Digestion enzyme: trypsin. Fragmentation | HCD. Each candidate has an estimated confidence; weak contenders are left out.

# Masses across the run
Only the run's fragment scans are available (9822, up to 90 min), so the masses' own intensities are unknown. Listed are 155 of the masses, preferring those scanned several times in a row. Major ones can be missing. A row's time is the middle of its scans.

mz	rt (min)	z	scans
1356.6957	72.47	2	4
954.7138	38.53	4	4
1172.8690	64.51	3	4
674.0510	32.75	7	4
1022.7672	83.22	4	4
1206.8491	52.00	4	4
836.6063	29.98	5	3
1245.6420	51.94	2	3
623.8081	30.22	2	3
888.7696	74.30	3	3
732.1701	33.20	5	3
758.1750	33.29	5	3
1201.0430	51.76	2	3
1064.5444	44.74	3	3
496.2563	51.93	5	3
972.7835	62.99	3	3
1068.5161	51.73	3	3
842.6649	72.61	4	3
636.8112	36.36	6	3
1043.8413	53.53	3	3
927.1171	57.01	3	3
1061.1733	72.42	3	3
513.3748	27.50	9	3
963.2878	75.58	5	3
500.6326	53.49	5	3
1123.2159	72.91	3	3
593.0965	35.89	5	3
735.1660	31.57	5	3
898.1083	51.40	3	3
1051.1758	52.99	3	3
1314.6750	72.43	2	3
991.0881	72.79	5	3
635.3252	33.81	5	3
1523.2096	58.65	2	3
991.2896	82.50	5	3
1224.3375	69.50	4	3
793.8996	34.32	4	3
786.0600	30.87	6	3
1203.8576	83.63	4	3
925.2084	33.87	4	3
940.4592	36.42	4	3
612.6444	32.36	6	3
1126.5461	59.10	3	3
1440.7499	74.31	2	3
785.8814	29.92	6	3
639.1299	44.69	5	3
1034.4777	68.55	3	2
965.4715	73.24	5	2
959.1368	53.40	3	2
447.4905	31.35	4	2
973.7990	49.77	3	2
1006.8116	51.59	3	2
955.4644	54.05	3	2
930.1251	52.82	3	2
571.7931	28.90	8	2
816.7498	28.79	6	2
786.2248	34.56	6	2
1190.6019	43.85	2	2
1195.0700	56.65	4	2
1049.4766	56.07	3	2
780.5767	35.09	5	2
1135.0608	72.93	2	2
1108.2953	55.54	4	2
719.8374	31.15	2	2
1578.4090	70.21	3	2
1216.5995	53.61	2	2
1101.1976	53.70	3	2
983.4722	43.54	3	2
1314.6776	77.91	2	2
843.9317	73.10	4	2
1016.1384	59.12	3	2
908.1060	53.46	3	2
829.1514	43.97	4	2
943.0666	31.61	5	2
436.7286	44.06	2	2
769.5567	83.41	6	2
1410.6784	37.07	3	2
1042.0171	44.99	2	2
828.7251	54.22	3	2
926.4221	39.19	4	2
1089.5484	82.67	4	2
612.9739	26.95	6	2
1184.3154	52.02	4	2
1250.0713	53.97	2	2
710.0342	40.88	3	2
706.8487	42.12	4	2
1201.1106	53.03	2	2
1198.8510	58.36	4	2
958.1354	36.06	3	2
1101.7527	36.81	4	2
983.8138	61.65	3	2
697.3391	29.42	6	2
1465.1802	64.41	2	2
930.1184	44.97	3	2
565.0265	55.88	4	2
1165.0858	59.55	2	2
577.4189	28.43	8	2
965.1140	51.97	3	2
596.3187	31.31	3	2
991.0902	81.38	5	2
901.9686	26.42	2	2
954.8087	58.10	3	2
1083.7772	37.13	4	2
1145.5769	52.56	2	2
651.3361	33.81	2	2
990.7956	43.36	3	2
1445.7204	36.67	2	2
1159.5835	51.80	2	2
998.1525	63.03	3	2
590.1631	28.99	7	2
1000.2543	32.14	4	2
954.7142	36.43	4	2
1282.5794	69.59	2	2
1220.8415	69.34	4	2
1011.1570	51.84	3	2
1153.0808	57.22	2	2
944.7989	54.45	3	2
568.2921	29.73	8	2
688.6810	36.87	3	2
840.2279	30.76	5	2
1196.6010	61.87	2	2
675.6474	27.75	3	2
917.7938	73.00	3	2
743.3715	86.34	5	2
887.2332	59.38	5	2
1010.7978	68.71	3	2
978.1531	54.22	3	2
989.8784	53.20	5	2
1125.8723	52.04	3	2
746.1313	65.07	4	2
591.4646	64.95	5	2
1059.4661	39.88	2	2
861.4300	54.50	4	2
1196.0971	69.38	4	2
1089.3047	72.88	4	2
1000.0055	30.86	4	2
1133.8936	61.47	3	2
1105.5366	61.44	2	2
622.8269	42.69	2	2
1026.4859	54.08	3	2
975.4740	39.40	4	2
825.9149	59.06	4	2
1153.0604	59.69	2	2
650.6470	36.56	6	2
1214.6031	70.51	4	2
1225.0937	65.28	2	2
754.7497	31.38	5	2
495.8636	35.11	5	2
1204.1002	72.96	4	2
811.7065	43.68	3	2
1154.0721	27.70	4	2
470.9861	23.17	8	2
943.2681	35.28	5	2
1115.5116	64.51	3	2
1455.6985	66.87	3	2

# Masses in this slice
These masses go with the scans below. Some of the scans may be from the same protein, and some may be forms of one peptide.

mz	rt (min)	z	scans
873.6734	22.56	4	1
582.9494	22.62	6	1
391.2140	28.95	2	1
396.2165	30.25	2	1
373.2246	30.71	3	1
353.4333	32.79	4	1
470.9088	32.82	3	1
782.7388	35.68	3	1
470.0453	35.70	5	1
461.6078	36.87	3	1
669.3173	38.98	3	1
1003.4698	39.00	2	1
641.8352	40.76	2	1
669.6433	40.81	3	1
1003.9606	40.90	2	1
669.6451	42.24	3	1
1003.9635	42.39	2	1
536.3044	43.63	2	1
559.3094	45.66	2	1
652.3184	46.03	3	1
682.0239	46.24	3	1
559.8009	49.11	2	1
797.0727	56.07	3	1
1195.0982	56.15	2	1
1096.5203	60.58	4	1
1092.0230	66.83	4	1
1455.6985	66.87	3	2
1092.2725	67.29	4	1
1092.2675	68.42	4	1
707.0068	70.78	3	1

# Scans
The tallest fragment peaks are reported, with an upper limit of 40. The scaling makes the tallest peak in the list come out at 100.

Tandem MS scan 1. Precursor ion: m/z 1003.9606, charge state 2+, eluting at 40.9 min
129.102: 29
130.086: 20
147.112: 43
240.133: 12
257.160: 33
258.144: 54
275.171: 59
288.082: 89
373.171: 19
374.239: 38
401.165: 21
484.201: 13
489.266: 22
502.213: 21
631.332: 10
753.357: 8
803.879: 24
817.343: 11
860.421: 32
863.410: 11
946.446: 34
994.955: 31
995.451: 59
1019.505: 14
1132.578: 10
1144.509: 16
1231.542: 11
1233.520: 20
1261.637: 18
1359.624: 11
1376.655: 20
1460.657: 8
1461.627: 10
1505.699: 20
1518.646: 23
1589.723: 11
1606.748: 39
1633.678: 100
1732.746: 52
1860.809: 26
Fragment annotation: 1633.678 -> b15 | 288.082 -> b3 | 275.171 -> y2 | 995.451 -> precursor-17^2 | 258.144 -> y2-17 | 1732.746 -> b16 | 147.112 -> y1 | 1606.748 -> y14 | 374.239 -> y3 | 946.446 -> y17^2 | 257.160 -> y2-18 | 860.421 -> y15^2 | 994.955 -> precursor-18^2 | 129.102 -> y1-18 | 1860.809 -> b17 | 803.879 -> y14^2 | 1518.646 -> b14 | 489.266 -> y4 | 401.165 -> b4 | 502.213 -> b5 | 1505.699 -> y13 | 1376.655 -> y12 | 130.086 -> y1-17 | 373.171 -> a4 | 1261.637 -> y11 | 1144.509 -> b10 | 1019.505 -> y9 | 484.201 -> b5-18 | 1231.542 -> b11 | 863.410 -> y8 | 1359.624 -> y12-17 | 817.343 -> b15^2 | 1589.723 -> y14-17 | 753.357 -> y13^2
Call: N[Deamidated]GDITEDELRSGTEDVQK [0.99]

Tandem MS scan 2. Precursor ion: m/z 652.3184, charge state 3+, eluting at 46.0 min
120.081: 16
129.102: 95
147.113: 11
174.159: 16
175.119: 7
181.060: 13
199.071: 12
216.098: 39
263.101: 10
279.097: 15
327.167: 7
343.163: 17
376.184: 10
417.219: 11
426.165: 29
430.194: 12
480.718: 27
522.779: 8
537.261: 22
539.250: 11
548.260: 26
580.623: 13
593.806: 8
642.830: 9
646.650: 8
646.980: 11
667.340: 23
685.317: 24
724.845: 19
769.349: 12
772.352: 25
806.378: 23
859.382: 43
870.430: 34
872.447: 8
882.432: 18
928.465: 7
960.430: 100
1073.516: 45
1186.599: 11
Fragment annotation: 960.430 -> y8 | 1073.516 -> y9 | 859.382 -> y7 | 216.098 -> b2 | 870.430 -> y14^2 | 426.165 -> YN[Deamidated]F internal | 480.718 -> y8^2 | 548.260 -> y4 | 772.352 -> y6 | 685.317 -> y5 | 806.378 -> y13^2 | 667.340 -> y11^2 | 537.261 -> y9^2 | 724.845 -> y12^2 | 882.432 -> b7 | 343.163 -> y5^2 | 120.081 -> immonium F | 279.097 -> YN[Deamidated] internal | 580.623 -> y14^3 | 430.194 -> y7^2 | 769.349 -> b6 | 199.071 -> b2-17 | 539.250 -> YN[Deamidated]FL internal | 1186.599 -> y10 | 417.219 -> y3 | 646.980 -> precursor-17^3+i | 263.101 -> N[Deamidated]F internal | 376.184 -> N[Deamidated]FL internal | 593.806 -> y10^2 | 646.650 -> precursor-17^3 | 175.119 -> y1 | 327.167 -> b3-17
Call: SQKYN[Deamidated]FLITSSHMQNR [0.98]

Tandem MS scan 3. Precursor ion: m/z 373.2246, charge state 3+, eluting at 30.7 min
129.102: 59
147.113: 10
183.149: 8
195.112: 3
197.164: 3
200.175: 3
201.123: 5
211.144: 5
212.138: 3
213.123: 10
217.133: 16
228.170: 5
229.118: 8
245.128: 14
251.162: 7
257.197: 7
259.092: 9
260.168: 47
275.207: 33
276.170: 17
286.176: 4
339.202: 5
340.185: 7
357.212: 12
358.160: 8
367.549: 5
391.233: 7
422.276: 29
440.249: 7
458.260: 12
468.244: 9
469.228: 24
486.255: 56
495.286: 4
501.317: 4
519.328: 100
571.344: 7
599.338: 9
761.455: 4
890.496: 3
Fragment annotation: 519.328 -> y4 | 129.102 -> y1-18 | 486.255 -> b4 | 260.168 -> y4^2 | 275.207 -> y2 | 422.276 -> y3 | 469.228 -> b4-17 | 276.170 -> FK internal | 217.133 -> PF-28 internal | 245.128 -> PF internal | 357.212 -> b3 | 458.260 -> a4 | 147.113 -> y1 | 259.092 -> EE internal | 599.338 -> b5 | 468.244 -> b4-18 | 358.160 -> VEE internal | 229.118 -> VE internal | 571.344 -> a5 | 340.185 -> b3-17 | 257.197 -> y2-18 | 228.170 -> b2 | 339.202 -> b3-18 | 211.144 -> b2-17 | 201.123 -> VE-28 internal | 367.549 -> precursor-17^3 | 761.455 -> y6 | 495.286 -> y8^2 | 501.317 -> y4-18 | 890.496 -> y7 | 200.175 -> a2
Call: KVEEIPFKK [0.99]

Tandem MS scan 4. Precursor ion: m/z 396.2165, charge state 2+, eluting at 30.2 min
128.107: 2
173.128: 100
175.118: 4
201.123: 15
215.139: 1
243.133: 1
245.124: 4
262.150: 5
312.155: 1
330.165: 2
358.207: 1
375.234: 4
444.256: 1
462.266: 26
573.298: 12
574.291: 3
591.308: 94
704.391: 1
Fragment annotation: 173.128 -> a2 | 591.308 -> y5 | 462.266 -> y4 | 201.123 -> b2 | 573.298 -> y5-18 | 262.150 -> y2 | 175.118 -> y1 | 375.234 -> y3 | 245.124 -> y2-17 | 330.165 -> b3 | 704.391 -> y6 | 312.155 -> b3-18 | 243.133 -> IE internal | 215.139 -> IE-28 internal | 358.207 -> y3-17 | 444.256 -> y4-18
Call: SIESLSR [0.85]; else SLESLSR [0.15]
Leucine and isoleucine cannot be told apart here.

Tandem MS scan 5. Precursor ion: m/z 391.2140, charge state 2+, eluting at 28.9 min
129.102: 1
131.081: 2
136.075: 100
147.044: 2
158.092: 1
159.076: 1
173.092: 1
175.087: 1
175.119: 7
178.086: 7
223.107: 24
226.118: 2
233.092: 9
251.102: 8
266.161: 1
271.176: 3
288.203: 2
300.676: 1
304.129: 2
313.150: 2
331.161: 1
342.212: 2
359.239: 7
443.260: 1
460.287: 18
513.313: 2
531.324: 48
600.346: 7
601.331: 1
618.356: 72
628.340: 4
Fragment annotation: 136.075 -> immonium Y | 618.356 -> y6 | 531.324 -> y5 | 223.107 -> a2 | 460.287 -> y4 | 233.092 -> b2-18 | 251.102 -> b2 | 359.239 -> y3 | 175.119 -> y1 | 600.346 -> y6-18 | 271.176 -> y2-17 | 288.203 -> y2 | 304.129 -> b3-18 | 513.313 -> y5-18 | 342.212 -> y3-17 | 131.081 -> SA-28 internal | 159.076 -> SA internal | 331.161 -> SATA internal | 601.331 -> y6-17 | 173.092 -> AT internal | 443.260 -> y4-17 | 300.676 -> y6-18^2 | 158.092 -> y1-17
Call: YSATALR [0.99]

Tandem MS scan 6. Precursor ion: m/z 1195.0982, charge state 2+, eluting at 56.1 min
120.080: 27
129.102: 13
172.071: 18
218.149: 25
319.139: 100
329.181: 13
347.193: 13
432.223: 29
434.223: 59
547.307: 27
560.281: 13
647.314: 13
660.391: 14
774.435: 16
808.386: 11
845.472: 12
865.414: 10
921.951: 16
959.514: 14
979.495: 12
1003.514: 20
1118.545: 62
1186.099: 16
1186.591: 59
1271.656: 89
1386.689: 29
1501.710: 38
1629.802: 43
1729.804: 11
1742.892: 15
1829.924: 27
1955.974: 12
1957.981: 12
Fragment annotation: 319.139 -> b3 | 1271.656 -> y12 | 1118.545 -> b10 | 1186.591 -> precursor-17^2 | 434.223 -> y4 | 1629.802 -> y15 | 1501.710 -> y14 | 432.223 -> b4 | 1386.689 -> y13 | 547.307 -> y5 | 120.080 -> immonium F | 1829.924 -> y17 | 218.149 -> y2 | 1003.514 -> b9 | 172.071 -> b2 | 921.951 -> b17^2 | 1186.099 -> precursor-18^2 | 1742.892 -> y16 | 660.391 -> y6 | 959.514 -> y9 | 647.314 -> b6 | 560.281 -> b5 | 329.181 -> y3-18 | 129.102 -> y1-18 | 347.193 -> y3 | 979.495 -> y18^2 | 1957.981 -> y18 | 1955.974 -> b18 | 1729.804 -> b16 | 865.414 -> b16^2
Call: NGFIQSLKDDPSQSPN[Deamidated]LLSEAK [0.85]; else NGFIQSLKDDPSQ[Deamidated]SPNLLSEAK [0.05]
The site of the modification is ambiguous.

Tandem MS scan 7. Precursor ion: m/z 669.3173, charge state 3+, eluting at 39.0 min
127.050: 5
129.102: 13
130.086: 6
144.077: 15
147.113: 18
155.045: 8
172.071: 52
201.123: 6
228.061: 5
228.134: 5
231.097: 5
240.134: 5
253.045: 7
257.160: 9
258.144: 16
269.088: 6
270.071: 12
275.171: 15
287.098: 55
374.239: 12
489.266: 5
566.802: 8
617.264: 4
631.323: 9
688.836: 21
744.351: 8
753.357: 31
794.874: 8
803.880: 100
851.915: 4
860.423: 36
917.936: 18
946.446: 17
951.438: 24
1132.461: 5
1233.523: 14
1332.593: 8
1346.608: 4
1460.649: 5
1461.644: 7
Against scan 1, the neutral mass is about 0.98 Da lighter. Shared peaks include scan 1's y1, y2, y3, y4, y13^2, y14^2, y15^2 and y17^2. Moved by the same mass: that scan's b3 to 287.098.
Fragment annotation: 803.880 -> y14^2 | 287.098 -> b3 | 172.071 -> b2 | 860.423 -> y15^2 | 753.357 -> y13^2 | 688.836 -> y12^2 | 147.113 -> y1 | 917.936 -> y16^2 | 946.446 -> y17^2 | 258.144 -> y2-17 | 275.171 -> y2 | 144.077 -> a2 | 129.102 -> y1-18 | 374.239 -> y3 | 270.071 -> b3-17 | 257.160 -> y2-18 | 631.323 -> y11^2 | 794.874 -> y14-18^2 | 744.351 -> y13-18^2 | 155.045 -> b2-17 | 566.802 -> y10^2 | 130.086 -> y1-17 | 269.088 -> b3-18 | 489.266 -> y4 | 228.134 -> VQ internal | 231.097 -> TE internal | 851.915 -> y15-17^2
Call: NGDITEDELRSGTEDVQK [0.99]

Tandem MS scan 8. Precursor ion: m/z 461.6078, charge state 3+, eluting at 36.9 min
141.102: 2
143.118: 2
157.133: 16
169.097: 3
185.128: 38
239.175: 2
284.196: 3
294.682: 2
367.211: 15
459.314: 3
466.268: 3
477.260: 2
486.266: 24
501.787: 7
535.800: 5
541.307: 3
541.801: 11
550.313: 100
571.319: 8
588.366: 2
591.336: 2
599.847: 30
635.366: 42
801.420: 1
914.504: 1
Fragment annotation: 550.313 -> y9^2 | 635.366 -> y11^2 | 185.128 -> b2 | 599.847 -> y10^2 | 157.133 -> a2 | 367.211 -> y9^3 | 541.801 -> y9-17^2 | 501.787 -> y8^2 | 169.097 -> PA internal | 459.314 -> y3 | 284.196 -> b3 | 541.307 -> y9-18^2 | 466.268 -> y7^2 | 141.102 -> PA-28 internal | 591.336 -> y10-17^2 | 294.682 -> y4^2 | 801.420 -> y6-17 | 914.504 -> y7-17
Call: IAVPALTEERRK [0.99]

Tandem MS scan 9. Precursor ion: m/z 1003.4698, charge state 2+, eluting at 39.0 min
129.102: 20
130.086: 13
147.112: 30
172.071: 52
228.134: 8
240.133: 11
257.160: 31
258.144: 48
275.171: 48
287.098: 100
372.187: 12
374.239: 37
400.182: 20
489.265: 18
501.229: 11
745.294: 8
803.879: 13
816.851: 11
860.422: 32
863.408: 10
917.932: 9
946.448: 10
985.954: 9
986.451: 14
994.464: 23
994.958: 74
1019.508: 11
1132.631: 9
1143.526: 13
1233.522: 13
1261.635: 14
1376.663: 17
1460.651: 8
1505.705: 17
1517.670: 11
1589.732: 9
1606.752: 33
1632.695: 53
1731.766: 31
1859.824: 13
The same neutral mass as scan 7, at another charge and at about the same time. Shared peaks include that scan's y1, y2, y3, y4, y14^2, y15^2, y16^2 and y17^2.
Fragment annotation: 287.098 -> b3 | 994.958 -> precursor-17^2 | 1632.695 -> b15 | 172.071 -> b2 | 258.144 -> y2-17 | 275.171 -> y2 | 374.239 -> y3 | 1606.752 -> y14 | 860.422 -> y15^2 | 1731.766 -> b16 | 257.160 -> y2-18 | 147.112 -> y1 | 994.464 -> precursor-18^2 | 129.102 -> y1-18 | 400.182 -> b4 | 489.265 -> y4 | 1376.663 -> y12 | 1505.705 -> y13 | 1261.635 -> y11 | 1859.824 -> b17 | 130.086 -> y1-17 | 1143.526 -> b10 | 803.879 -> y14^2 | 372.187 -> a4 | 816.851 -> b15^2 | 1517.670 -> b14 | 501.229 -> b5 | 1019.508 -> y9 | 946.448 -> y17^2 | 863.408 -> y8 | 1589.732 -> y14-17 | 917.932 -> y16^2 | 228.134 -> VQ internal | 745.294 -> b7
Call: NGDITEDELRSGTEDVQK [0.99]

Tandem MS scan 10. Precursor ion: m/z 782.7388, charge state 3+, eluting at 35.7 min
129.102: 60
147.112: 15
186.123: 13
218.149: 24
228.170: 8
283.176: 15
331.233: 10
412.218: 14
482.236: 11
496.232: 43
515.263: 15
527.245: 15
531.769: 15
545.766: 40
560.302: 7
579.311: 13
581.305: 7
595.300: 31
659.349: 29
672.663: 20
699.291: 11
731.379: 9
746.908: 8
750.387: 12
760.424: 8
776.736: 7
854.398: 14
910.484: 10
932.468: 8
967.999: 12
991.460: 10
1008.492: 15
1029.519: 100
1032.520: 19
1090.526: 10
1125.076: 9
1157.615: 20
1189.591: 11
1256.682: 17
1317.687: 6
Fragment annotation: 1029.519 -> y10 | 129.102 -> y1-18 | 496.232 -> b10^2 | 545.766 -> b11^2 | 595.300 -> b12^2 | 659.349 -> b13^2 | 218.149 -> y2 | 1157.615 -> y11 | 1032.520 -> y20^2 | 1256.682 -> y12 | 1008.492 -> b20^2 | 515.263 -> y10^2 | 147.112 -> y1 | 283.176 -> b3 | 527.245 -> b5 | 854.398 -> b9 | 412.218 -> b4 | 579.311 -> y11^2 | 186.123 -> GK internal | 750.387 -> y22^3 | 967.999 -> y19^2 | 1189.591 -> b12 | 1090.526 -> b11 | 331.233 -> y3 | 910.484 -> y18^2 | 991.460 -> b10 | 1125.076 -> y22^2 | 731.379 -> y21^3 | 760.424 -> y7 | 228.170 -> VK internal | 932.468 -> y9 | 746.908 -> y14^2 | 776.736 -> precursor-18^3 | 560.302 -> y5 | 1317.687 -> b13
Call: PGKEDGNGVHVVKPGDTVNDIAK [0.99]

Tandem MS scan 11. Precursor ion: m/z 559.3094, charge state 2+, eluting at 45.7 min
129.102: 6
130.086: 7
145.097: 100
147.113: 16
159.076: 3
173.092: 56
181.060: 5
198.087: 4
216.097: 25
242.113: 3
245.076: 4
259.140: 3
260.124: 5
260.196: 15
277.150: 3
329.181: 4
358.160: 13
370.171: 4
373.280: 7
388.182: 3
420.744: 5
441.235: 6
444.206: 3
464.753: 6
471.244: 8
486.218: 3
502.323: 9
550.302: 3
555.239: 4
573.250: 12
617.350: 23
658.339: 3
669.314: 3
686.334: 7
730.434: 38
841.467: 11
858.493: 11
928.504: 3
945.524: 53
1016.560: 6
Fragment annotation: 145.097 -> a2 | 173.092 -> b2 | 945.524 -> y8 | 730.434 -> y6 | 216.097 -> SQ internal | 617.350 -> y5 | 147.113 -> y1 | 260.196 -> y2 | 358.160 -> IDE internal | 858.493 -> y7 | 841.467 -> y7-17 | 502.323 -> y4 | 471.244 -> IDEI internal | 373.280 -> y3 | 130.086 -> y1-17 | 129.102 -> y1-18 | 464.753 -> y8-17^2 | 1016.560 -> y9 | 260.124 -> b3 | 420.744 -> y7-18^2 | 245.076 -> DE internal | 329.181 -> SQI internal | 370.171 -> b4-18 | 198.087 -> SQ-18 internal | 550.302 -> precursor-18^2 | 486.218 -> QIDE internal | 444.206 -> SQID internal | 242.113 -> b3-18 | 388.182 -> b4 | 159.076 -> AS internal | 928.504 -> y8-17
Call: TASQIDEIIK [0.99]

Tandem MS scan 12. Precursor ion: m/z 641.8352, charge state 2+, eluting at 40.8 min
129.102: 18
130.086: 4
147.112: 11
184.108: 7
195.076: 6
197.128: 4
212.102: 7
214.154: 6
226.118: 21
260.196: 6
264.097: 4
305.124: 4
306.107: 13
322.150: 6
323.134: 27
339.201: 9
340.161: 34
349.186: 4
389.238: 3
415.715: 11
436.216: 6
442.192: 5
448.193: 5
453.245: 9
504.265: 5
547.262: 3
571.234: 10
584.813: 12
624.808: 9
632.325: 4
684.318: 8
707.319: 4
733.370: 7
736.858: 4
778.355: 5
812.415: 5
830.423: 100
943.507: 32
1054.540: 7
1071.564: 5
Fragment annotation: 830.423 -> y7 | 340.161 -> b3 | 943.507 -> y8 | 323.134 -> b3-17 | 226.118 -> PQ internal | 129.102 -> y1-18 | 584.813 -> y10^2 | 415.715 -> y7^2 | 147.112 -> y1 | 571.234 -> PTQDE internal | 339.201 -> PQL internal | 453.245 -> b4 | 684.318 -> PTQDEL internal | 212.102 -> b2 | 733.370 -> y6 | 184.108 -> a2 | 1054.540 -> y9-17 | 260.196 -> y2 | 195.076 -> b2-17 | 322.150 -> b3-18 | 436.216 -> b4-17 | 442.192 -> PTQD internal | 504.265 -> y4 | 1071.564 -> y9 | 812.415 -> y7-18 | 130.086 -> y1-17 | 632.325 -> y5 | 389.238 -> y3
Call: NPQLPTQDELK [0.99]

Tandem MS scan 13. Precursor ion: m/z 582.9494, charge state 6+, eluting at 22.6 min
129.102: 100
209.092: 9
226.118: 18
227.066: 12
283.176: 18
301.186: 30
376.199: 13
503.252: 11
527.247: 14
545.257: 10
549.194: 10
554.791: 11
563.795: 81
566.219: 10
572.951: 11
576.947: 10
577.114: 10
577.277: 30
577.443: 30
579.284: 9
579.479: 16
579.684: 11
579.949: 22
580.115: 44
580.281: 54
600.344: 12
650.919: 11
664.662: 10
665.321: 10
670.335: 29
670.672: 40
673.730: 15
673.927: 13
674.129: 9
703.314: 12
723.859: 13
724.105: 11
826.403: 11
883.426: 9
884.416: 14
Fragment annotation: 129.102 -> y1-18 | 580.281 -> precursor-17^6+2i | 580.115 -> precursor-17^6+i | 670.672 -> y19^3+i | 301.186 -> y3 | 670.335 -> y19^3 | 579.949 -> precursor-17^6 | 283.176 -> y3-18 | 884.416 -> y8-17 | 227.066 -> b2-18 | 883.426 -> b8
Call: EDNNKPGKEDNNKPGQEDGNKPGKEDNNKPGK with an M+1 precursor [0.40]; else other [0.60]

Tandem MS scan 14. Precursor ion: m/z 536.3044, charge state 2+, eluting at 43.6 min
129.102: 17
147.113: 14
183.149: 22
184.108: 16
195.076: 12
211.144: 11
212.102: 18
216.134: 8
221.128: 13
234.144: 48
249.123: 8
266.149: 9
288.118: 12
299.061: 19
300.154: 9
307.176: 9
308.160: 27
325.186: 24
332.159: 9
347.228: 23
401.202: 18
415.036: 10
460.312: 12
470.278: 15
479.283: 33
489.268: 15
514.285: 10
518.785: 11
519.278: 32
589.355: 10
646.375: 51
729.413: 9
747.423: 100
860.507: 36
Fragment annotation: 747.423 -> y7 | 646.375 -> y6 | 234.144 -> y2 | 860.507 -> y8 | 479.283 -> y9^2 | 308.160 -> b3-17 | 325.186 -> b3 | 347.228 -> y3 | 183.149 -> PL-28 internal | 212.102 -> b2 | 401.202 -> LTGE internal | 129.102 -> y1-18 | 184.108 -> a2 | 470.278 -> y9-18^2 | 147.113 -> y1 | 195.076 -> b2-17 | 460.312 -> y4 | 288.118 -> TGE internal | 211.144 -> PL internal | 589.355 -> y5 | 300.154 -> GEI internal | 307.176 -> b3-18 | 729.413 -> y7-18 | 216.134 -> y2-18
Call: NPLTGEIISK [0.99]

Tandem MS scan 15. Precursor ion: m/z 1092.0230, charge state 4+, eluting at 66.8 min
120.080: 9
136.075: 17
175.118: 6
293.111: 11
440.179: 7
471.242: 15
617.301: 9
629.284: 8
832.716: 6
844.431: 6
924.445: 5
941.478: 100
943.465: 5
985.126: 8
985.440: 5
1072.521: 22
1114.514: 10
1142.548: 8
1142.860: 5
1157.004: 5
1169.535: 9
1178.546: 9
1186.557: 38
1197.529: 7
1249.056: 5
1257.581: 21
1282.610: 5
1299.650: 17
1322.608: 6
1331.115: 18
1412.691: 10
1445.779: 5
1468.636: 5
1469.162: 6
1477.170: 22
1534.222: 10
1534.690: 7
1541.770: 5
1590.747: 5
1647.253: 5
Fragment annotation: 941.478 -> y8 | 1186.557 -> y10 | 1477.170 -> b26^2 | 1072.521 -> y9 | 1257.581 -> b23^2 | 1331.115 -> b24^2 | 1299.650 -> y11 | 136.075 -> immonium Y | 471.242 -> y8^2 | 293.111 -> YE internal | 1114.514 -> b20^2 | 617.301 -> y5 | 1178.546 -> b21^2 | 120.080 -> immonium F | 1169.535 -> y10-17 | 985.126 -> b26^3 | 629.284 -> b6 | 440.179 -> FYE internal | 1322.608 -> b24-17^2 | 175.118 -> y1 | 844.431 -> y7 | 1541.770 -> y13 | 1282.610 -> y11-17 | 1249.056 -> b23-17^2 | 1647.253 -> b29^2 | 924.445 -> y8-17 | 1468.636 -> b26-17^2
Call: LNDSQAPKADAQQNNFNKDQQSAFYEILNMPNLNEAQR [0.90]

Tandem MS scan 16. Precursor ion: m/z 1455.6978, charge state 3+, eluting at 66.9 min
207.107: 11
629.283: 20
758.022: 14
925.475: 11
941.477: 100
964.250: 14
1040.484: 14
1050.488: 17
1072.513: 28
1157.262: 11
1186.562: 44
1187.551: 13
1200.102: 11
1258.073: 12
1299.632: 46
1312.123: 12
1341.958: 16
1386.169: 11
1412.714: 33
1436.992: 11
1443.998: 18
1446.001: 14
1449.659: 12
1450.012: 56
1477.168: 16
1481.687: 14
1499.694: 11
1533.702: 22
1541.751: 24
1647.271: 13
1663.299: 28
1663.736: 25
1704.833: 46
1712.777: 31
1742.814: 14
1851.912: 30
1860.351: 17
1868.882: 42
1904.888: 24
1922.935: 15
The same neutral mass as scan 15, in a different charge state and at about the same time. Recurring here: scan 15's b6, b26^2, b29^2, y8, y9, y10, y11 and y13.
Fragment annotation: 941.477 -> y8 | 1450.012 -> precursor-17^3 | 1299.632 -> y11 | 1704.833 -> y14 | 1186.562 -> y10 | 1868.882 -> y32^2 | 1412.714 -> y12 | 1712.777 -> b30^2 | 1851.912 -> y15 | 1072.513 -> y9 | 1663.299 -> y28^2 | 1541.751 -> y13 | 1904.888 -> y16-18 | 1533.702 -> b27^2 | 629.283 -> b6 | 1050.488 -> b19^2 | 1860.351 -> y32-17^2 | 1477.168 -> b26^2 | 1922.935 -> y16 | 1742.814 -> b16 | 1481.687 -> b14 | 1040.484 -> b10 | 1647.271 -> b29^2 | 1312.123 -> y22^2 | 1449.659 -> precursor-18^3 | 1499.694 -> y25^2 | 925.475 -> b9
Call: LNDSQAPKADAQQNNFNKDQQSAFYEILNMPNLNEAQR [0.90]

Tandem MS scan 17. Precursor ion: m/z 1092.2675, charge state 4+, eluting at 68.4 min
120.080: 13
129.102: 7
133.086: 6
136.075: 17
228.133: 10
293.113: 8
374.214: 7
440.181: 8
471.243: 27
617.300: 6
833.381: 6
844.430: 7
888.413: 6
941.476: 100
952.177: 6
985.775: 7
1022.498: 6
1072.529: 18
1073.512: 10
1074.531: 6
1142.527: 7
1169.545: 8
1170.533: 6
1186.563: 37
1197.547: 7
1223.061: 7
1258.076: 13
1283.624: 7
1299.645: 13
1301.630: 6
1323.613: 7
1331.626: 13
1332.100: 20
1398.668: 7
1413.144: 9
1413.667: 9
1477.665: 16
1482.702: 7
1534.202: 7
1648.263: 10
Fragment annotation: 941.476 -> y8 | 1186.563 -> y10 | 471.243 -> y8^2 | 1072.529 -> y9 | 136.075 -> immonium Y | 1477.665 -> b26^2 | 120.080 -> immonium F | 1299.645 -> y11 | 1258.076 -> b23^2 | 228.133 -> b2 | 1413.144 -> b25^2 | 293.113 -> YE internal | 440.181 -> FYE internal | 1169.545 -> y10-17 | 1534.202 -> b27^2 | 1142.527 -> b30^3 | 374.214 -> y3 | 844.430 -> y7 | 617.300 -> y5 | 1170.533 -> b21-17^2 | 1022.498 -> b10-18
Call: LNDSQAPKADAQQN[Deamidated]NFNKDQQSAFYEILNMPNLNEAQR [0.20]; else LNDSQAPKADAQQNNFN[Deamidated]KDQQSAFYEILNMPNLNEAQR [0.15]; else LNDSQAPKADAQQNN[Deamidated]FNKDQQSAFYEILNMPNLNEAQR [0.15]; else LNDSQAPKADAQQ[Deamidated]NNFNKDQQSAFYEILNMPNLNEAQR [0.10]; else other [0.40]
The site of the modification is ambiguous.

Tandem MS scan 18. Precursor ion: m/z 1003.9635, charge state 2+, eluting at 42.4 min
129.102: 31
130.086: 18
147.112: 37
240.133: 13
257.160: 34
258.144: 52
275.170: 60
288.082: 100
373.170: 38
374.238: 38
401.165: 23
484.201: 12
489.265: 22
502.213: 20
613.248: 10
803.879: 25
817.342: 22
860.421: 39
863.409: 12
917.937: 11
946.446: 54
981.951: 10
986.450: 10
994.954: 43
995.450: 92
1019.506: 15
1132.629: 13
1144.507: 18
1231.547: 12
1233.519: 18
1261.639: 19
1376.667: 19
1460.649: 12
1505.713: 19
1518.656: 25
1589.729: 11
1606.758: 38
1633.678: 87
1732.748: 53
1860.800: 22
The same precursor as scan 1. Recurring here: that scan's y9, y11, y12, y13, y14, y14^2, y15^2 and y17^2.
Fragment annotation: 288.082 -> b3 | 995.450 -> precursor-17^2 | 1633.678 -> b15 | 275.170 -> y2 | 946.446 -> y17^2 | 1732.748 -> b16 | 258.144 -> y2-17 | 994.954 -> precursor-18^2 | 860.421 -> y15^2 | 374.238 -> y3 | 373.170 -> a4 | 1606.758 -> y14 | 147.112 -> y1 | 257.160 -> y2-18 | 129.102 -> y1-18 | 1518.656 -> b14 | 803.879 -> y14^2 | 401.165 -> b4 | 1860.800 -> b17 | 489.265 -> y4 | 817.342 -> b15^2 | 502.213 -> b5 | 1376.667 -> y12 | 1261.639 -> y11 | 1505.713 -> y13 | 1144.507 -> b10 | 130.086 -> y1-17 | 1019.506 -> y9 | 863.409 -> y8 | 1231.547 -> b11 | 484.201 -> b5-18 | 1589.729 -> y14-17 | 917.937 -> y16^2 | 613.248 -> b6-18
Call: N[Deamidated]GDITEDELRSGTEDVQK [0.99]

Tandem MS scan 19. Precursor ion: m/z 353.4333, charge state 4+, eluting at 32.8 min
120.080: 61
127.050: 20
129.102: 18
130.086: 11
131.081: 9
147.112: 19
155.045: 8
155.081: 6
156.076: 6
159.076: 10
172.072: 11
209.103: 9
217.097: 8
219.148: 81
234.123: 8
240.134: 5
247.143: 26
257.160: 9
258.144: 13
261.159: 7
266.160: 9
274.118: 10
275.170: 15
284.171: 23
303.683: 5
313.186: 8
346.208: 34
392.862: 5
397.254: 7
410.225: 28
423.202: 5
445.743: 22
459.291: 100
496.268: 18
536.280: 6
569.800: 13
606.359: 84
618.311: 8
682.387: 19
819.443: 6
Fragment annotation: 120.080 -> immonium F | 410.225 -> y7^2 | 284.171 -> y2 | 445.743 -> y8^2 | 147.112 -> y1 | 682.387 -> y6 | 496.268 -> y9^2 | 129.102 -> y1-18 | 569.800 -> y10^2 | 130.086 -> y1-17 | 159.076 -> b2 | 266.160 -> y2-18 | 131.081 -> a2 | 618.311 -> y11-17^2 | 313.186 -> y5^2 | 397.254 -> y3 | 819.443 -> y7
Call: TGNFTAHGDIIHK [0.99]

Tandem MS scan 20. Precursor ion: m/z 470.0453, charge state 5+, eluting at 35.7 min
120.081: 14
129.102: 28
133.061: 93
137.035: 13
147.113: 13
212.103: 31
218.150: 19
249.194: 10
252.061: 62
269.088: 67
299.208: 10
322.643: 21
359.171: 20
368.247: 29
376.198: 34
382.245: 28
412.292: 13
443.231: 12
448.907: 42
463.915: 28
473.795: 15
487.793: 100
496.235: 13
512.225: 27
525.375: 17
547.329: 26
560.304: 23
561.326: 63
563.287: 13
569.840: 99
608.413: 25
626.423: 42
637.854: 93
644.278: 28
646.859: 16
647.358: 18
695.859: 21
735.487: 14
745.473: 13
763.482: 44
Same neutral mass as scan 10, in a different charge state and at about the same time. The peaks in common include scan 10's b10^2, y1, y2 and y5.
Fragment annotation: 129.102 -> y1-18 | 560.304 -> y5 | 218.150 -> y2 | 147.113 -> y1 | 563.287 -> b17^3 | 496.235 -> b10^2
Call: PGKEDGNGVHVVKPGDTVNDIAK [0.60]; else other [0.40]

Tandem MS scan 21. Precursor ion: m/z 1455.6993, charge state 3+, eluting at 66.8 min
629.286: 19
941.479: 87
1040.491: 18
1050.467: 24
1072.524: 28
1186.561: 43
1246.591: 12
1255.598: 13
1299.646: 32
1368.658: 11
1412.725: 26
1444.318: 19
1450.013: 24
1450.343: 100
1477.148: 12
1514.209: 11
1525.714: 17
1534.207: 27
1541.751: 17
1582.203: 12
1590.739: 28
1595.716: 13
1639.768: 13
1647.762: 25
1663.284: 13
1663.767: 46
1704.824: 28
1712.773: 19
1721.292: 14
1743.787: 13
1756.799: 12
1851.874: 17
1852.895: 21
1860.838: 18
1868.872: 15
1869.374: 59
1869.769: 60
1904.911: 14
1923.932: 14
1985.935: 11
Same precursor as scan 16 and at about the same time. The peaks in common include scan 16's y10, y11, y12, y13, y14, y15, y28^2 and y32^2.
Fragment annotation: 1450.343 -> precursor-17^3+i | 941.479 -> y8 | 1869.374 -> y32^2+i | 1186.561 -> y10 | 1299.646 -> y11 | 1704.824 -> y14 | 1072.524 -> y9 | 1412.725 -> y12 | 1050.467 -> b19^2 | 1450.013 -> precursor-17^3 | 629.286 -> b6 | 1712.773 -> b30^2 | 1040.491 -> b10 | 1541.751 -> y13 | 1851.874 -> y15 | 1868.872 -> y32^2 | 1904.911 -> y16-18 | 1595.716 -> b15 | 1663.284 -> y28^2 | 1246.591 -> y21-17^2 | 1477.148 -> b26^2
Call: LNDSQAPKADAQQNNFNKDQQSAFYEILNMPNLNEAQR [0.90]

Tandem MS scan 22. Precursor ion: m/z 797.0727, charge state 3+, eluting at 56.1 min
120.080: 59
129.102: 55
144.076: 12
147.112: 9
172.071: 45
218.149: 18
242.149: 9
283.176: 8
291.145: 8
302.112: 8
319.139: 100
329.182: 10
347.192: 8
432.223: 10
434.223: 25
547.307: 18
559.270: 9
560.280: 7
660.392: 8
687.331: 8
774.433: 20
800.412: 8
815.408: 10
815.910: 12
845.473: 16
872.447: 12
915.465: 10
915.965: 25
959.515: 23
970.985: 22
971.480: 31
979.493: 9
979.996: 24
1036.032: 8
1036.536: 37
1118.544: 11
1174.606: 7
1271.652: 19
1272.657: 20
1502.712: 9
The same neutral mass as scan 6, at another charge and at about the same time. Recurring here: scan 6's b10, y2, y3, y4, y5, y6, y12 and y18^2.
Fragment annotation: 319.139 -> b3 | 120.080 -> immonium F | 129.102 -> y1-18 | 172.071 -> b2 | 434.223 -> y4 | 1272.657 -> y12+i | 1271.652 -> y12 | 218.149 -> y2 | 547.307 -> y5 | 815.910 -> y15^2+i | 144.076 -> a2 | 1118.544 -> b10 | 915.465 -> y17^2 | 329.182 -> y3-18 | 432.223 -> b4 | 815.408 -> y15^2 | 979.493 -> y18^2 | 242.149 -> IQ internal | 147.112 -> y1 | 660.392 -> y6 | 1036.032 -> y19^2 | 291.145 -> a3 | 302.112 -> b3-17 | 347.192 -> y3 | 560.280 -> b5
Call: NGFIQSLKDDPSQSPN[Deamidated]LLSEAK [0.55]; else NGFIQSLKDDPSQ[Deamidated]SPNLLSEAK [0.20]; else other [0.25]
The site of the modification is ambiguous.

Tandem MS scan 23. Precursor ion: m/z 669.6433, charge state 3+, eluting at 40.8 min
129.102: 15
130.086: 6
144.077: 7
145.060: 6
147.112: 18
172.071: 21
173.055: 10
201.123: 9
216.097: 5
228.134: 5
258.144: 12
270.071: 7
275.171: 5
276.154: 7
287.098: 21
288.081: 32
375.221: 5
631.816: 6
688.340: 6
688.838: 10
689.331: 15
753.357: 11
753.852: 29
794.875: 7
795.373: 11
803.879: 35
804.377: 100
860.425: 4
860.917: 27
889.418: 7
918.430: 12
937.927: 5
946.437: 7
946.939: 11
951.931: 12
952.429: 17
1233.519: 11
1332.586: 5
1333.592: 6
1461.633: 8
Compared with scan 7, this peptide measures about 0.98 Da heavier. Shared peaks include scan 7's b2, b3 and y1. Moved by the same mass, divided by the ion's charge: that scan's y2 to 276.154, y3 to 375.221, y11^2 to 631.816, y12^2 to 689.331, y13^2 to 753.852.
Fragment annotation: 804.377 -> y14^2 | 753.852 -> y13^2 | 860.917 -> y15^2 | 287.098 -> b3 | 172.071 -> b2 | 147.112 -> y1 | 689.331 -> y12^2 | 129.102 -> y1-18 | 918.430 -> y16^2 | 258.144 -> y2-18 | 795.373 -> y14-18^2 | 946.939 -> y17^2 | 173.055 -> GD internal | 276.154 -> y2 | 270.071 -> b3-17 | 144.077 -> a2 | 145.060 -> SG internal | 631.816 -> y11^2 | 130.086 -> y1-17 | 937.927 -> y17-18^2 | 375.221 -> y3
Call: NGDITEDELRSGTEDVQ[Deamidated]K [0.95]

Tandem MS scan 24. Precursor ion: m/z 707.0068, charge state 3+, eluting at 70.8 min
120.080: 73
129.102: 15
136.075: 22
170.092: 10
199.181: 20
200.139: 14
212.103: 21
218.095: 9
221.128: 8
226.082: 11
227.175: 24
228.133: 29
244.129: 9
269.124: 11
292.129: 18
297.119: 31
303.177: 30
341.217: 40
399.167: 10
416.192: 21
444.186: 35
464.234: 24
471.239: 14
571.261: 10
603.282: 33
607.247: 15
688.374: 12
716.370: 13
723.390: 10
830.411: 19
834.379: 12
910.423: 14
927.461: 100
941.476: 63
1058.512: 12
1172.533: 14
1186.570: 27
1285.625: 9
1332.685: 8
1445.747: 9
Fragment annotation: 927.461 -> y8 | 120.080 -> immonium F | 341.217 -> QVL internal | 444.186 -> b4 | 603.282 -> y5 | 297.119 -> b3 | 303.177 -> y2 | 228.133 -> QV internal | 464.234 -> y8^2 | 136.075 -> immonium Y | 416.192 -> a4 | 212.103 -> PN internal | 830.411 -> y7 | 292.129 -> YQ internal | 607.247 -> b5 | 1172.533 -> y10 | 200.139 -> QV-28 internal | 716.370 -> y6 | 834.379 -> b7 | 1058.512 -> y9 | 226.082 -> b2 | 269.124 -> a3 | 1285.625 -> y11
Call: [Gln->pyro-Glu]-QNAFYQVLNMPNLNADQR [0.99]

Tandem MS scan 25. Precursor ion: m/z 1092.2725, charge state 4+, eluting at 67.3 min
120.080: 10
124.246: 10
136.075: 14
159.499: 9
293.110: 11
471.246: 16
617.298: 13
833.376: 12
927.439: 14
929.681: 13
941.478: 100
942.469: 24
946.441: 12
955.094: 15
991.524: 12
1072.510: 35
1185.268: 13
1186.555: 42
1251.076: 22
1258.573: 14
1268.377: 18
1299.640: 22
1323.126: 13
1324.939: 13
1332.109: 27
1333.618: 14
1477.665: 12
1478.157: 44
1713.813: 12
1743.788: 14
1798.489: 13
Fragment annotation: 941.478 -> y8 | 1186.555 -> y10 | 1072.510 -> y9 | 1299.640 -> y11 | 471.246 -> y8^2 | 136.075 -> immonium Y | 617.298 -> y5 | 293.110 -> YE internal | 120.080 -> immonium F
Call: LNDSQAPKADAQQNNFNKDQQSAFYEILNMPNLNEAQR with an M+1 precursor [0.30]; else LN[Deamidated]DSQAPKADAQQNNFNKDQQSAFYEILNMPNLNEAQR [0.05]; else LNDSQAPKADAQQN[Deamidated]NFNKDQQSAFYEILNMPNLNEAQR [0.05]; else other [0.60]
Deamidation and a 13C precursor both add about 1 Da.

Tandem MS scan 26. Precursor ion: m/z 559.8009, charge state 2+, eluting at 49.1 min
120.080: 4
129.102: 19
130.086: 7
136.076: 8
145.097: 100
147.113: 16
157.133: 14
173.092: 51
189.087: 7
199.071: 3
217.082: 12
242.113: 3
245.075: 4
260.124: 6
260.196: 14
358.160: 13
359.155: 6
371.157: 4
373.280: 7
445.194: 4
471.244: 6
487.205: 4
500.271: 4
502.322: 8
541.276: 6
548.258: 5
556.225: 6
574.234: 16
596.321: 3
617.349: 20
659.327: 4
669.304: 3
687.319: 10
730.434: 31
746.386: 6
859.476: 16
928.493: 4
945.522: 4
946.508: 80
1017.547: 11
Relative to scan 11, the neutral mass is about 0.98 Da heavier. Recurring here: that scan's b2, b3, y1, y2, y3, y4, y5 and y6. Moved by the same mass: scan 11's y7 to 859.476, y8 to 946.508, y9 to 1017.547.
Fragment annotation: 145.097 -> a2 | 946.508 -> y8 | 173.092 -> b2 | 730.434 -> y6 | 617.349 -> y5 | 129.102 -> y1-18 | 147.113 -> y1 | 859.476 -> y7 | 260.196 -> y2 | 358.160 -> Q[Deamidated]ID internal | 217.082 -> SQ[Deamidated] internal | 1017.547 -> y9 | 502.322 -> y4 | 373.280 -> y3 | 189.087 -> SQ[Deamidated]-28 internal | 130.086 -> y1-17 | 471.244 -> IDEI internal | 260.124 -> b3 | 371.157 -> b4-18 | 245.075 -> DE internal | 928.493 -> y8-18 | 487.205 -> Q[Deamidated]IDE internal | 445.194 -> SQ[Deamidated]ID internal | 500.271 -> y9-18^2 | 199.071 -> SQ[Deamidated]-18 internal | 242.113 -> b3-18
Call: TASQ[Deamidated]IDEIIK [0.99]

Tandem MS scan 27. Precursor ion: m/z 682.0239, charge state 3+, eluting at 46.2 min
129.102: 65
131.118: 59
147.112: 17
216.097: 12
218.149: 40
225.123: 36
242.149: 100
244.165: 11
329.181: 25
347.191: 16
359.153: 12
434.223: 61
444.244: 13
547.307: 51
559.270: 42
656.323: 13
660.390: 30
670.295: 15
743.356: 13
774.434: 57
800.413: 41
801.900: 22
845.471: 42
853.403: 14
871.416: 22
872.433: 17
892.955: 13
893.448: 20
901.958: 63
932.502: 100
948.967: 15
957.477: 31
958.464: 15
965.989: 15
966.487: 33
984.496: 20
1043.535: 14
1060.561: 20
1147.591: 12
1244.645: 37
Fragment annotation: 242.149 -> b2 | 932.502 -> y9 | 129.102 -> y1-18 | 901.958 -> y17^2 | 434.223 -> y4 | 774.434 -> y7 | 547.307 -> y5 | 845.471 -> y8 | 800.413 -> b7 | 218.149 -> y2 | 1244.645 -> y12 | 225.123 -> b2-17 | 966.487 -> b9-18 | 957.477 -> y18-17^2 | 660.390 -> y6 | 329.181 -> b3 | 801.900 -> y15^2 | 984.496 -> b9 | 1060.561 -> y10 | 893.448 -> y17-17^2 | 147.112 -> y1 | 347.191 -> y3 | 965.989 -> y18^2 | 1043.535 -> y10-17 | 892.955 -> y17-18^2 | 444.244 -> SLKD internal | 216.097 -> QS internal | 1147.591 -> y11 | 359.153 -> KDD internal
Call: IQSLKDDPSQSANLLSEAK [0.99]

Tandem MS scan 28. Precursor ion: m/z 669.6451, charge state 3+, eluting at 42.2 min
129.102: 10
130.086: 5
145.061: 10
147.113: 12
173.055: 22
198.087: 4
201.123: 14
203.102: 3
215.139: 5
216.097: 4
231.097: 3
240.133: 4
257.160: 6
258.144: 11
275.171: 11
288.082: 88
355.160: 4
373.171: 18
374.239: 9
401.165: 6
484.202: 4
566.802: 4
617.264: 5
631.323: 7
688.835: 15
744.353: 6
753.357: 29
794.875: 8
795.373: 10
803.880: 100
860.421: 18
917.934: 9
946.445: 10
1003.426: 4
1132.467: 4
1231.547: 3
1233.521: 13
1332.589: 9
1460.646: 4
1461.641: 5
The same neutral mass as scan 18, at another charge and at about the same time. The peaks in common include that scan's b11, y1, y2, y3, y14^2, y15^2, y16^2 and y17^2.
Fragment annotation: 803.880 -> y14^2 | 288.082 -> b3 | 753.357 -> y13^2 | 173.055 -> b2 | 373.171 -> a4 | 860.421 -> y15^2 | 688.835 -> y12^2 | 147.113 -> y1 | 258.144 -> y2-17 | 275.171 -> y2 | 145.061 -> a2 | 795.373 -> y14-17^2 | 129.102 -> y1-18 | 946.445 -> y17^2 | 917.934 -> y16^2 | 374.239 -> y3 | 794.875 -> y14-18^2 | 631.323 -> y11^2 | 257.160 -> y2-18 | 401.165 -> b4 | 744.353 -> y13-18^2 | 130.086 -> y1-17 | 215.139 -> IT internal | 566.802 -> y10^2 | 484.202 -> b5-18 | 1231.547 -> b11 | 231.097 -> TE internal | 203.102 -> TE-28 internal
Call: N[Deamidated]GDITEDELRSGTEDVQK [0.99]

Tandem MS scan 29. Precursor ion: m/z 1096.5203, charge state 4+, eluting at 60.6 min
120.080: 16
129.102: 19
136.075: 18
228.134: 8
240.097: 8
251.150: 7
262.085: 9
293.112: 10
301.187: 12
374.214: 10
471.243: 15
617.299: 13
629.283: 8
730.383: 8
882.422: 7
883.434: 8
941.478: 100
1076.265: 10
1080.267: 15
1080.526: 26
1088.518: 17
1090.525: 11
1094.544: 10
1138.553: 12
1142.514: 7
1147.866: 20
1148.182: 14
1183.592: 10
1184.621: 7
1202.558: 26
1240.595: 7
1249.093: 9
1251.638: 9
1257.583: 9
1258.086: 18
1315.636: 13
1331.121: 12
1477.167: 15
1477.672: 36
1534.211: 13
Fragment annotation: 941.478 -> y8 | 1477.672 -> b26^2+i | 1202.558 -> y10 | 136.075 -> immonium Y | 1258.086 -> b23^2+i | 1088.518 -> y9 | 120.080 -> immonium F | 1477.167 -> b26^2 | 471.243 -> y8^2 | 1315.636 -> y11 | 617.299 -> y5 | 1331.121 -> b24^2 | 1138.553 -> y10-64 | 374.214 -> y3 | 293.112 -> YE internal | 1257.583 -> b23^2 | 262.085 -> NM[Oxidation] internal | 1251.638 -> y11-64 | 629.283 -> b6 | 228.134 -> b2 | 730.383 -> y6
Call: LNDSQAPKADAQQNNFNKDQQSAFYEILNM[Oxidation]PNLNEAQR with an M+2 precursor [0.85]; else other [0.15]

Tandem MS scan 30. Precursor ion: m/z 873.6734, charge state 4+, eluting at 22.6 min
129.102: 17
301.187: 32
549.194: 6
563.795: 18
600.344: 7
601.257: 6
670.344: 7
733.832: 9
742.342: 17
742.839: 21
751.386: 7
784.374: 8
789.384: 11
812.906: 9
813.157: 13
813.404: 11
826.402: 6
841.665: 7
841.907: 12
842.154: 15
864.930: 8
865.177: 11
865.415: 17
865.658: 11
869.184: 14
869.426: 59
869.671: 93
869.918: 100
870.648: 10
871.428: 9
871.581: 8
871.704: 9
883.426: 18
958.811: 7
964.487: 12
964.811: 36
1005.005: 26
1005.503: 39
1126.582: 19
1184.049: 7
Fragment annotation: 301.187 -> y3 | 742.839 -> b13^2+i | 883.426 -> b8 | 129.102 -> y1-18 | 865.415 -> b8-18 | 742.342 -> b13^2 | 733.832 -> b13-17^2 | 601.257 -> b5
Call: EDNNKPGKEDNNKPGQEDGNKPGKEDNNKPGK [0.55]; else other [0.45]

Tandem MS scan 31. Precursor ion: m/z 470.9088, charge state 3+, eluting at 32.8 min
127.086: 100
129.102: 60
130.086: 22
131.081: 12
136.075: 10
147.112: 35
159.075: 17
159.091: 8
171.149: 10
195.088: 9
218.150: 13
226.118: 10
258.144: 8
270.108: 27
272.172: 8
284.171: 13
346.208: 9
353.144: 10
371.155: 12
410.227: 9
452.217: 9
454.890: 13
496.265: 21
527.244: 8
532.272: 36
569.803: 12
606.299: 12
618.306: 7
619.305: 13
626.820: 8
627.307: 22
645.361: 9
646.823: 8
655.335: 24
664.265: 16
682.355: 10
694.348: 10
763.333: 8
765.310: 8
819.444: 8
Same neutral mass as scan 19, at another charge and at about the same time. The peaks in common include scan 19's b2, y1, y2, y7, y7^2, y9^2 and y10^2.
Fragment annotation: 129.102 -> y1-18 | 147.112 -> y1 | 655.335 -> y12^2 | 130.086 -> y1-17 | 496.265 -> y9^2 | 159.075 -> b2 | 284.171 -> y2 | 569.803 -> y10^2 | 131.081 -> a2 | 410.227 -> y7^2 | 819.444 -> y7 | 646.823 -> y12-17^2 | 626.820 -> y11^2 | 618.306 -> y11-17^2
Call: TGNFTAHGDIIHK [0.99]

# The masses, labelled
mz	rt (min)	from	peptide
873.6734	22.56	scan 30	EDNNKPGKEDNNKPGQEDGNKPGKEDNNKPGK (uncertain)
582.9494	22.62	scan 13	EDNNKPGKEDNNKPGQEDGNKPGKEDNNKPGK with an M+1 precursor (only a guess)
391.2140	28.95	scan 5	YSATALR
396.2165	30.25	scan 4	SIESLSR
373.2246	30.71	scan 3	KVEEIPFKK
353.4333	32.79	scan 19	TGNFTAHGDIIHK
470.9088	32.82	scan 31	TGNFTAHGDIIHK
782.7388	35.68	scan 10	PGKEDGNGVHVVKPGDTVNDIAK
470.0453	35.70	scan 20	PGKEDGNGVHVVKPGDTVNDIAK (uncertain)
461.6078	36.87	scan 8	IAVPALTEERRK
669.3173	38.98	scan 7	NGDITEDELRSGTEDVQK
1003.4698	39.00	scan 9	NGDITEDELRSGTEDVQK
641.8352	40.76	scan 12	NPQLPTQDELK
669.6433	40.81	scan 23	NGDITEDELRSGTEDVQ[Deamidated]K
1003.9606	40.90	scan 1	N[Deamidated]GDITEDELRSGTEDVQK
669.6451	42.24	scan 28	N[Deamidated]GDITEDELRSGTEDVQK
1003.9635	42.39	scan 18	N[Deamidated]GDITEDELRSGTEDVQK
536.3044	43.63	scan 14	NPLTGEIISK
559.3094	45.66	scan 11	TASQIDEIIK
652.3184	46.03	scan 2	SQKYN[Deamidated]FLITSSHMQNR
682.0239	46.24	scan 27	IQSLKDDPSQSANLLSEAK
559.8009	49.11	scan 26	TASQ[Deamidated]IDEIIK
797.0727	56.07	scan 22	NGFIQSLKDDPSQSPN[Deamidated]LLSEAK (uncertain)
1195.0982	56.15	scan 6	NGFIQSLKDDPSQSPN[Deamidated]LLSEAK (site uncertain)
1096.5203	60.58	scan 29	LNDSQAPKADAQQNNFNKDQQSAFYEILNM[Oxidation]PNLNEAQR with an M+2 precursor
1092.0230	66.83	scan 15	LNDSQAPKADAQQNNFNKDQQSAFYEILNMPNLNEAQR
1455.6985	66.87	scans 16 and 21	LNDSQAPKADAQQNNFNKDQQSAFYEILNMPNLNEAQR
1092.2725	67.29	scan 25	LNDSQAPKADAQQNNFNKDQQSAFYEILNMPNLNEAQR with an M+1 precursor (only a guess)
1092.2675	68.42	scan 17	LNDSQAPKADAQQN[Deamidated]NFNKDQQSAFYEILNMPNLNEAQR (only a guess)
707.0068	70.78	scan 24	[Gln->pyro-Glu]-QNAFYQVLNMPNLNADQR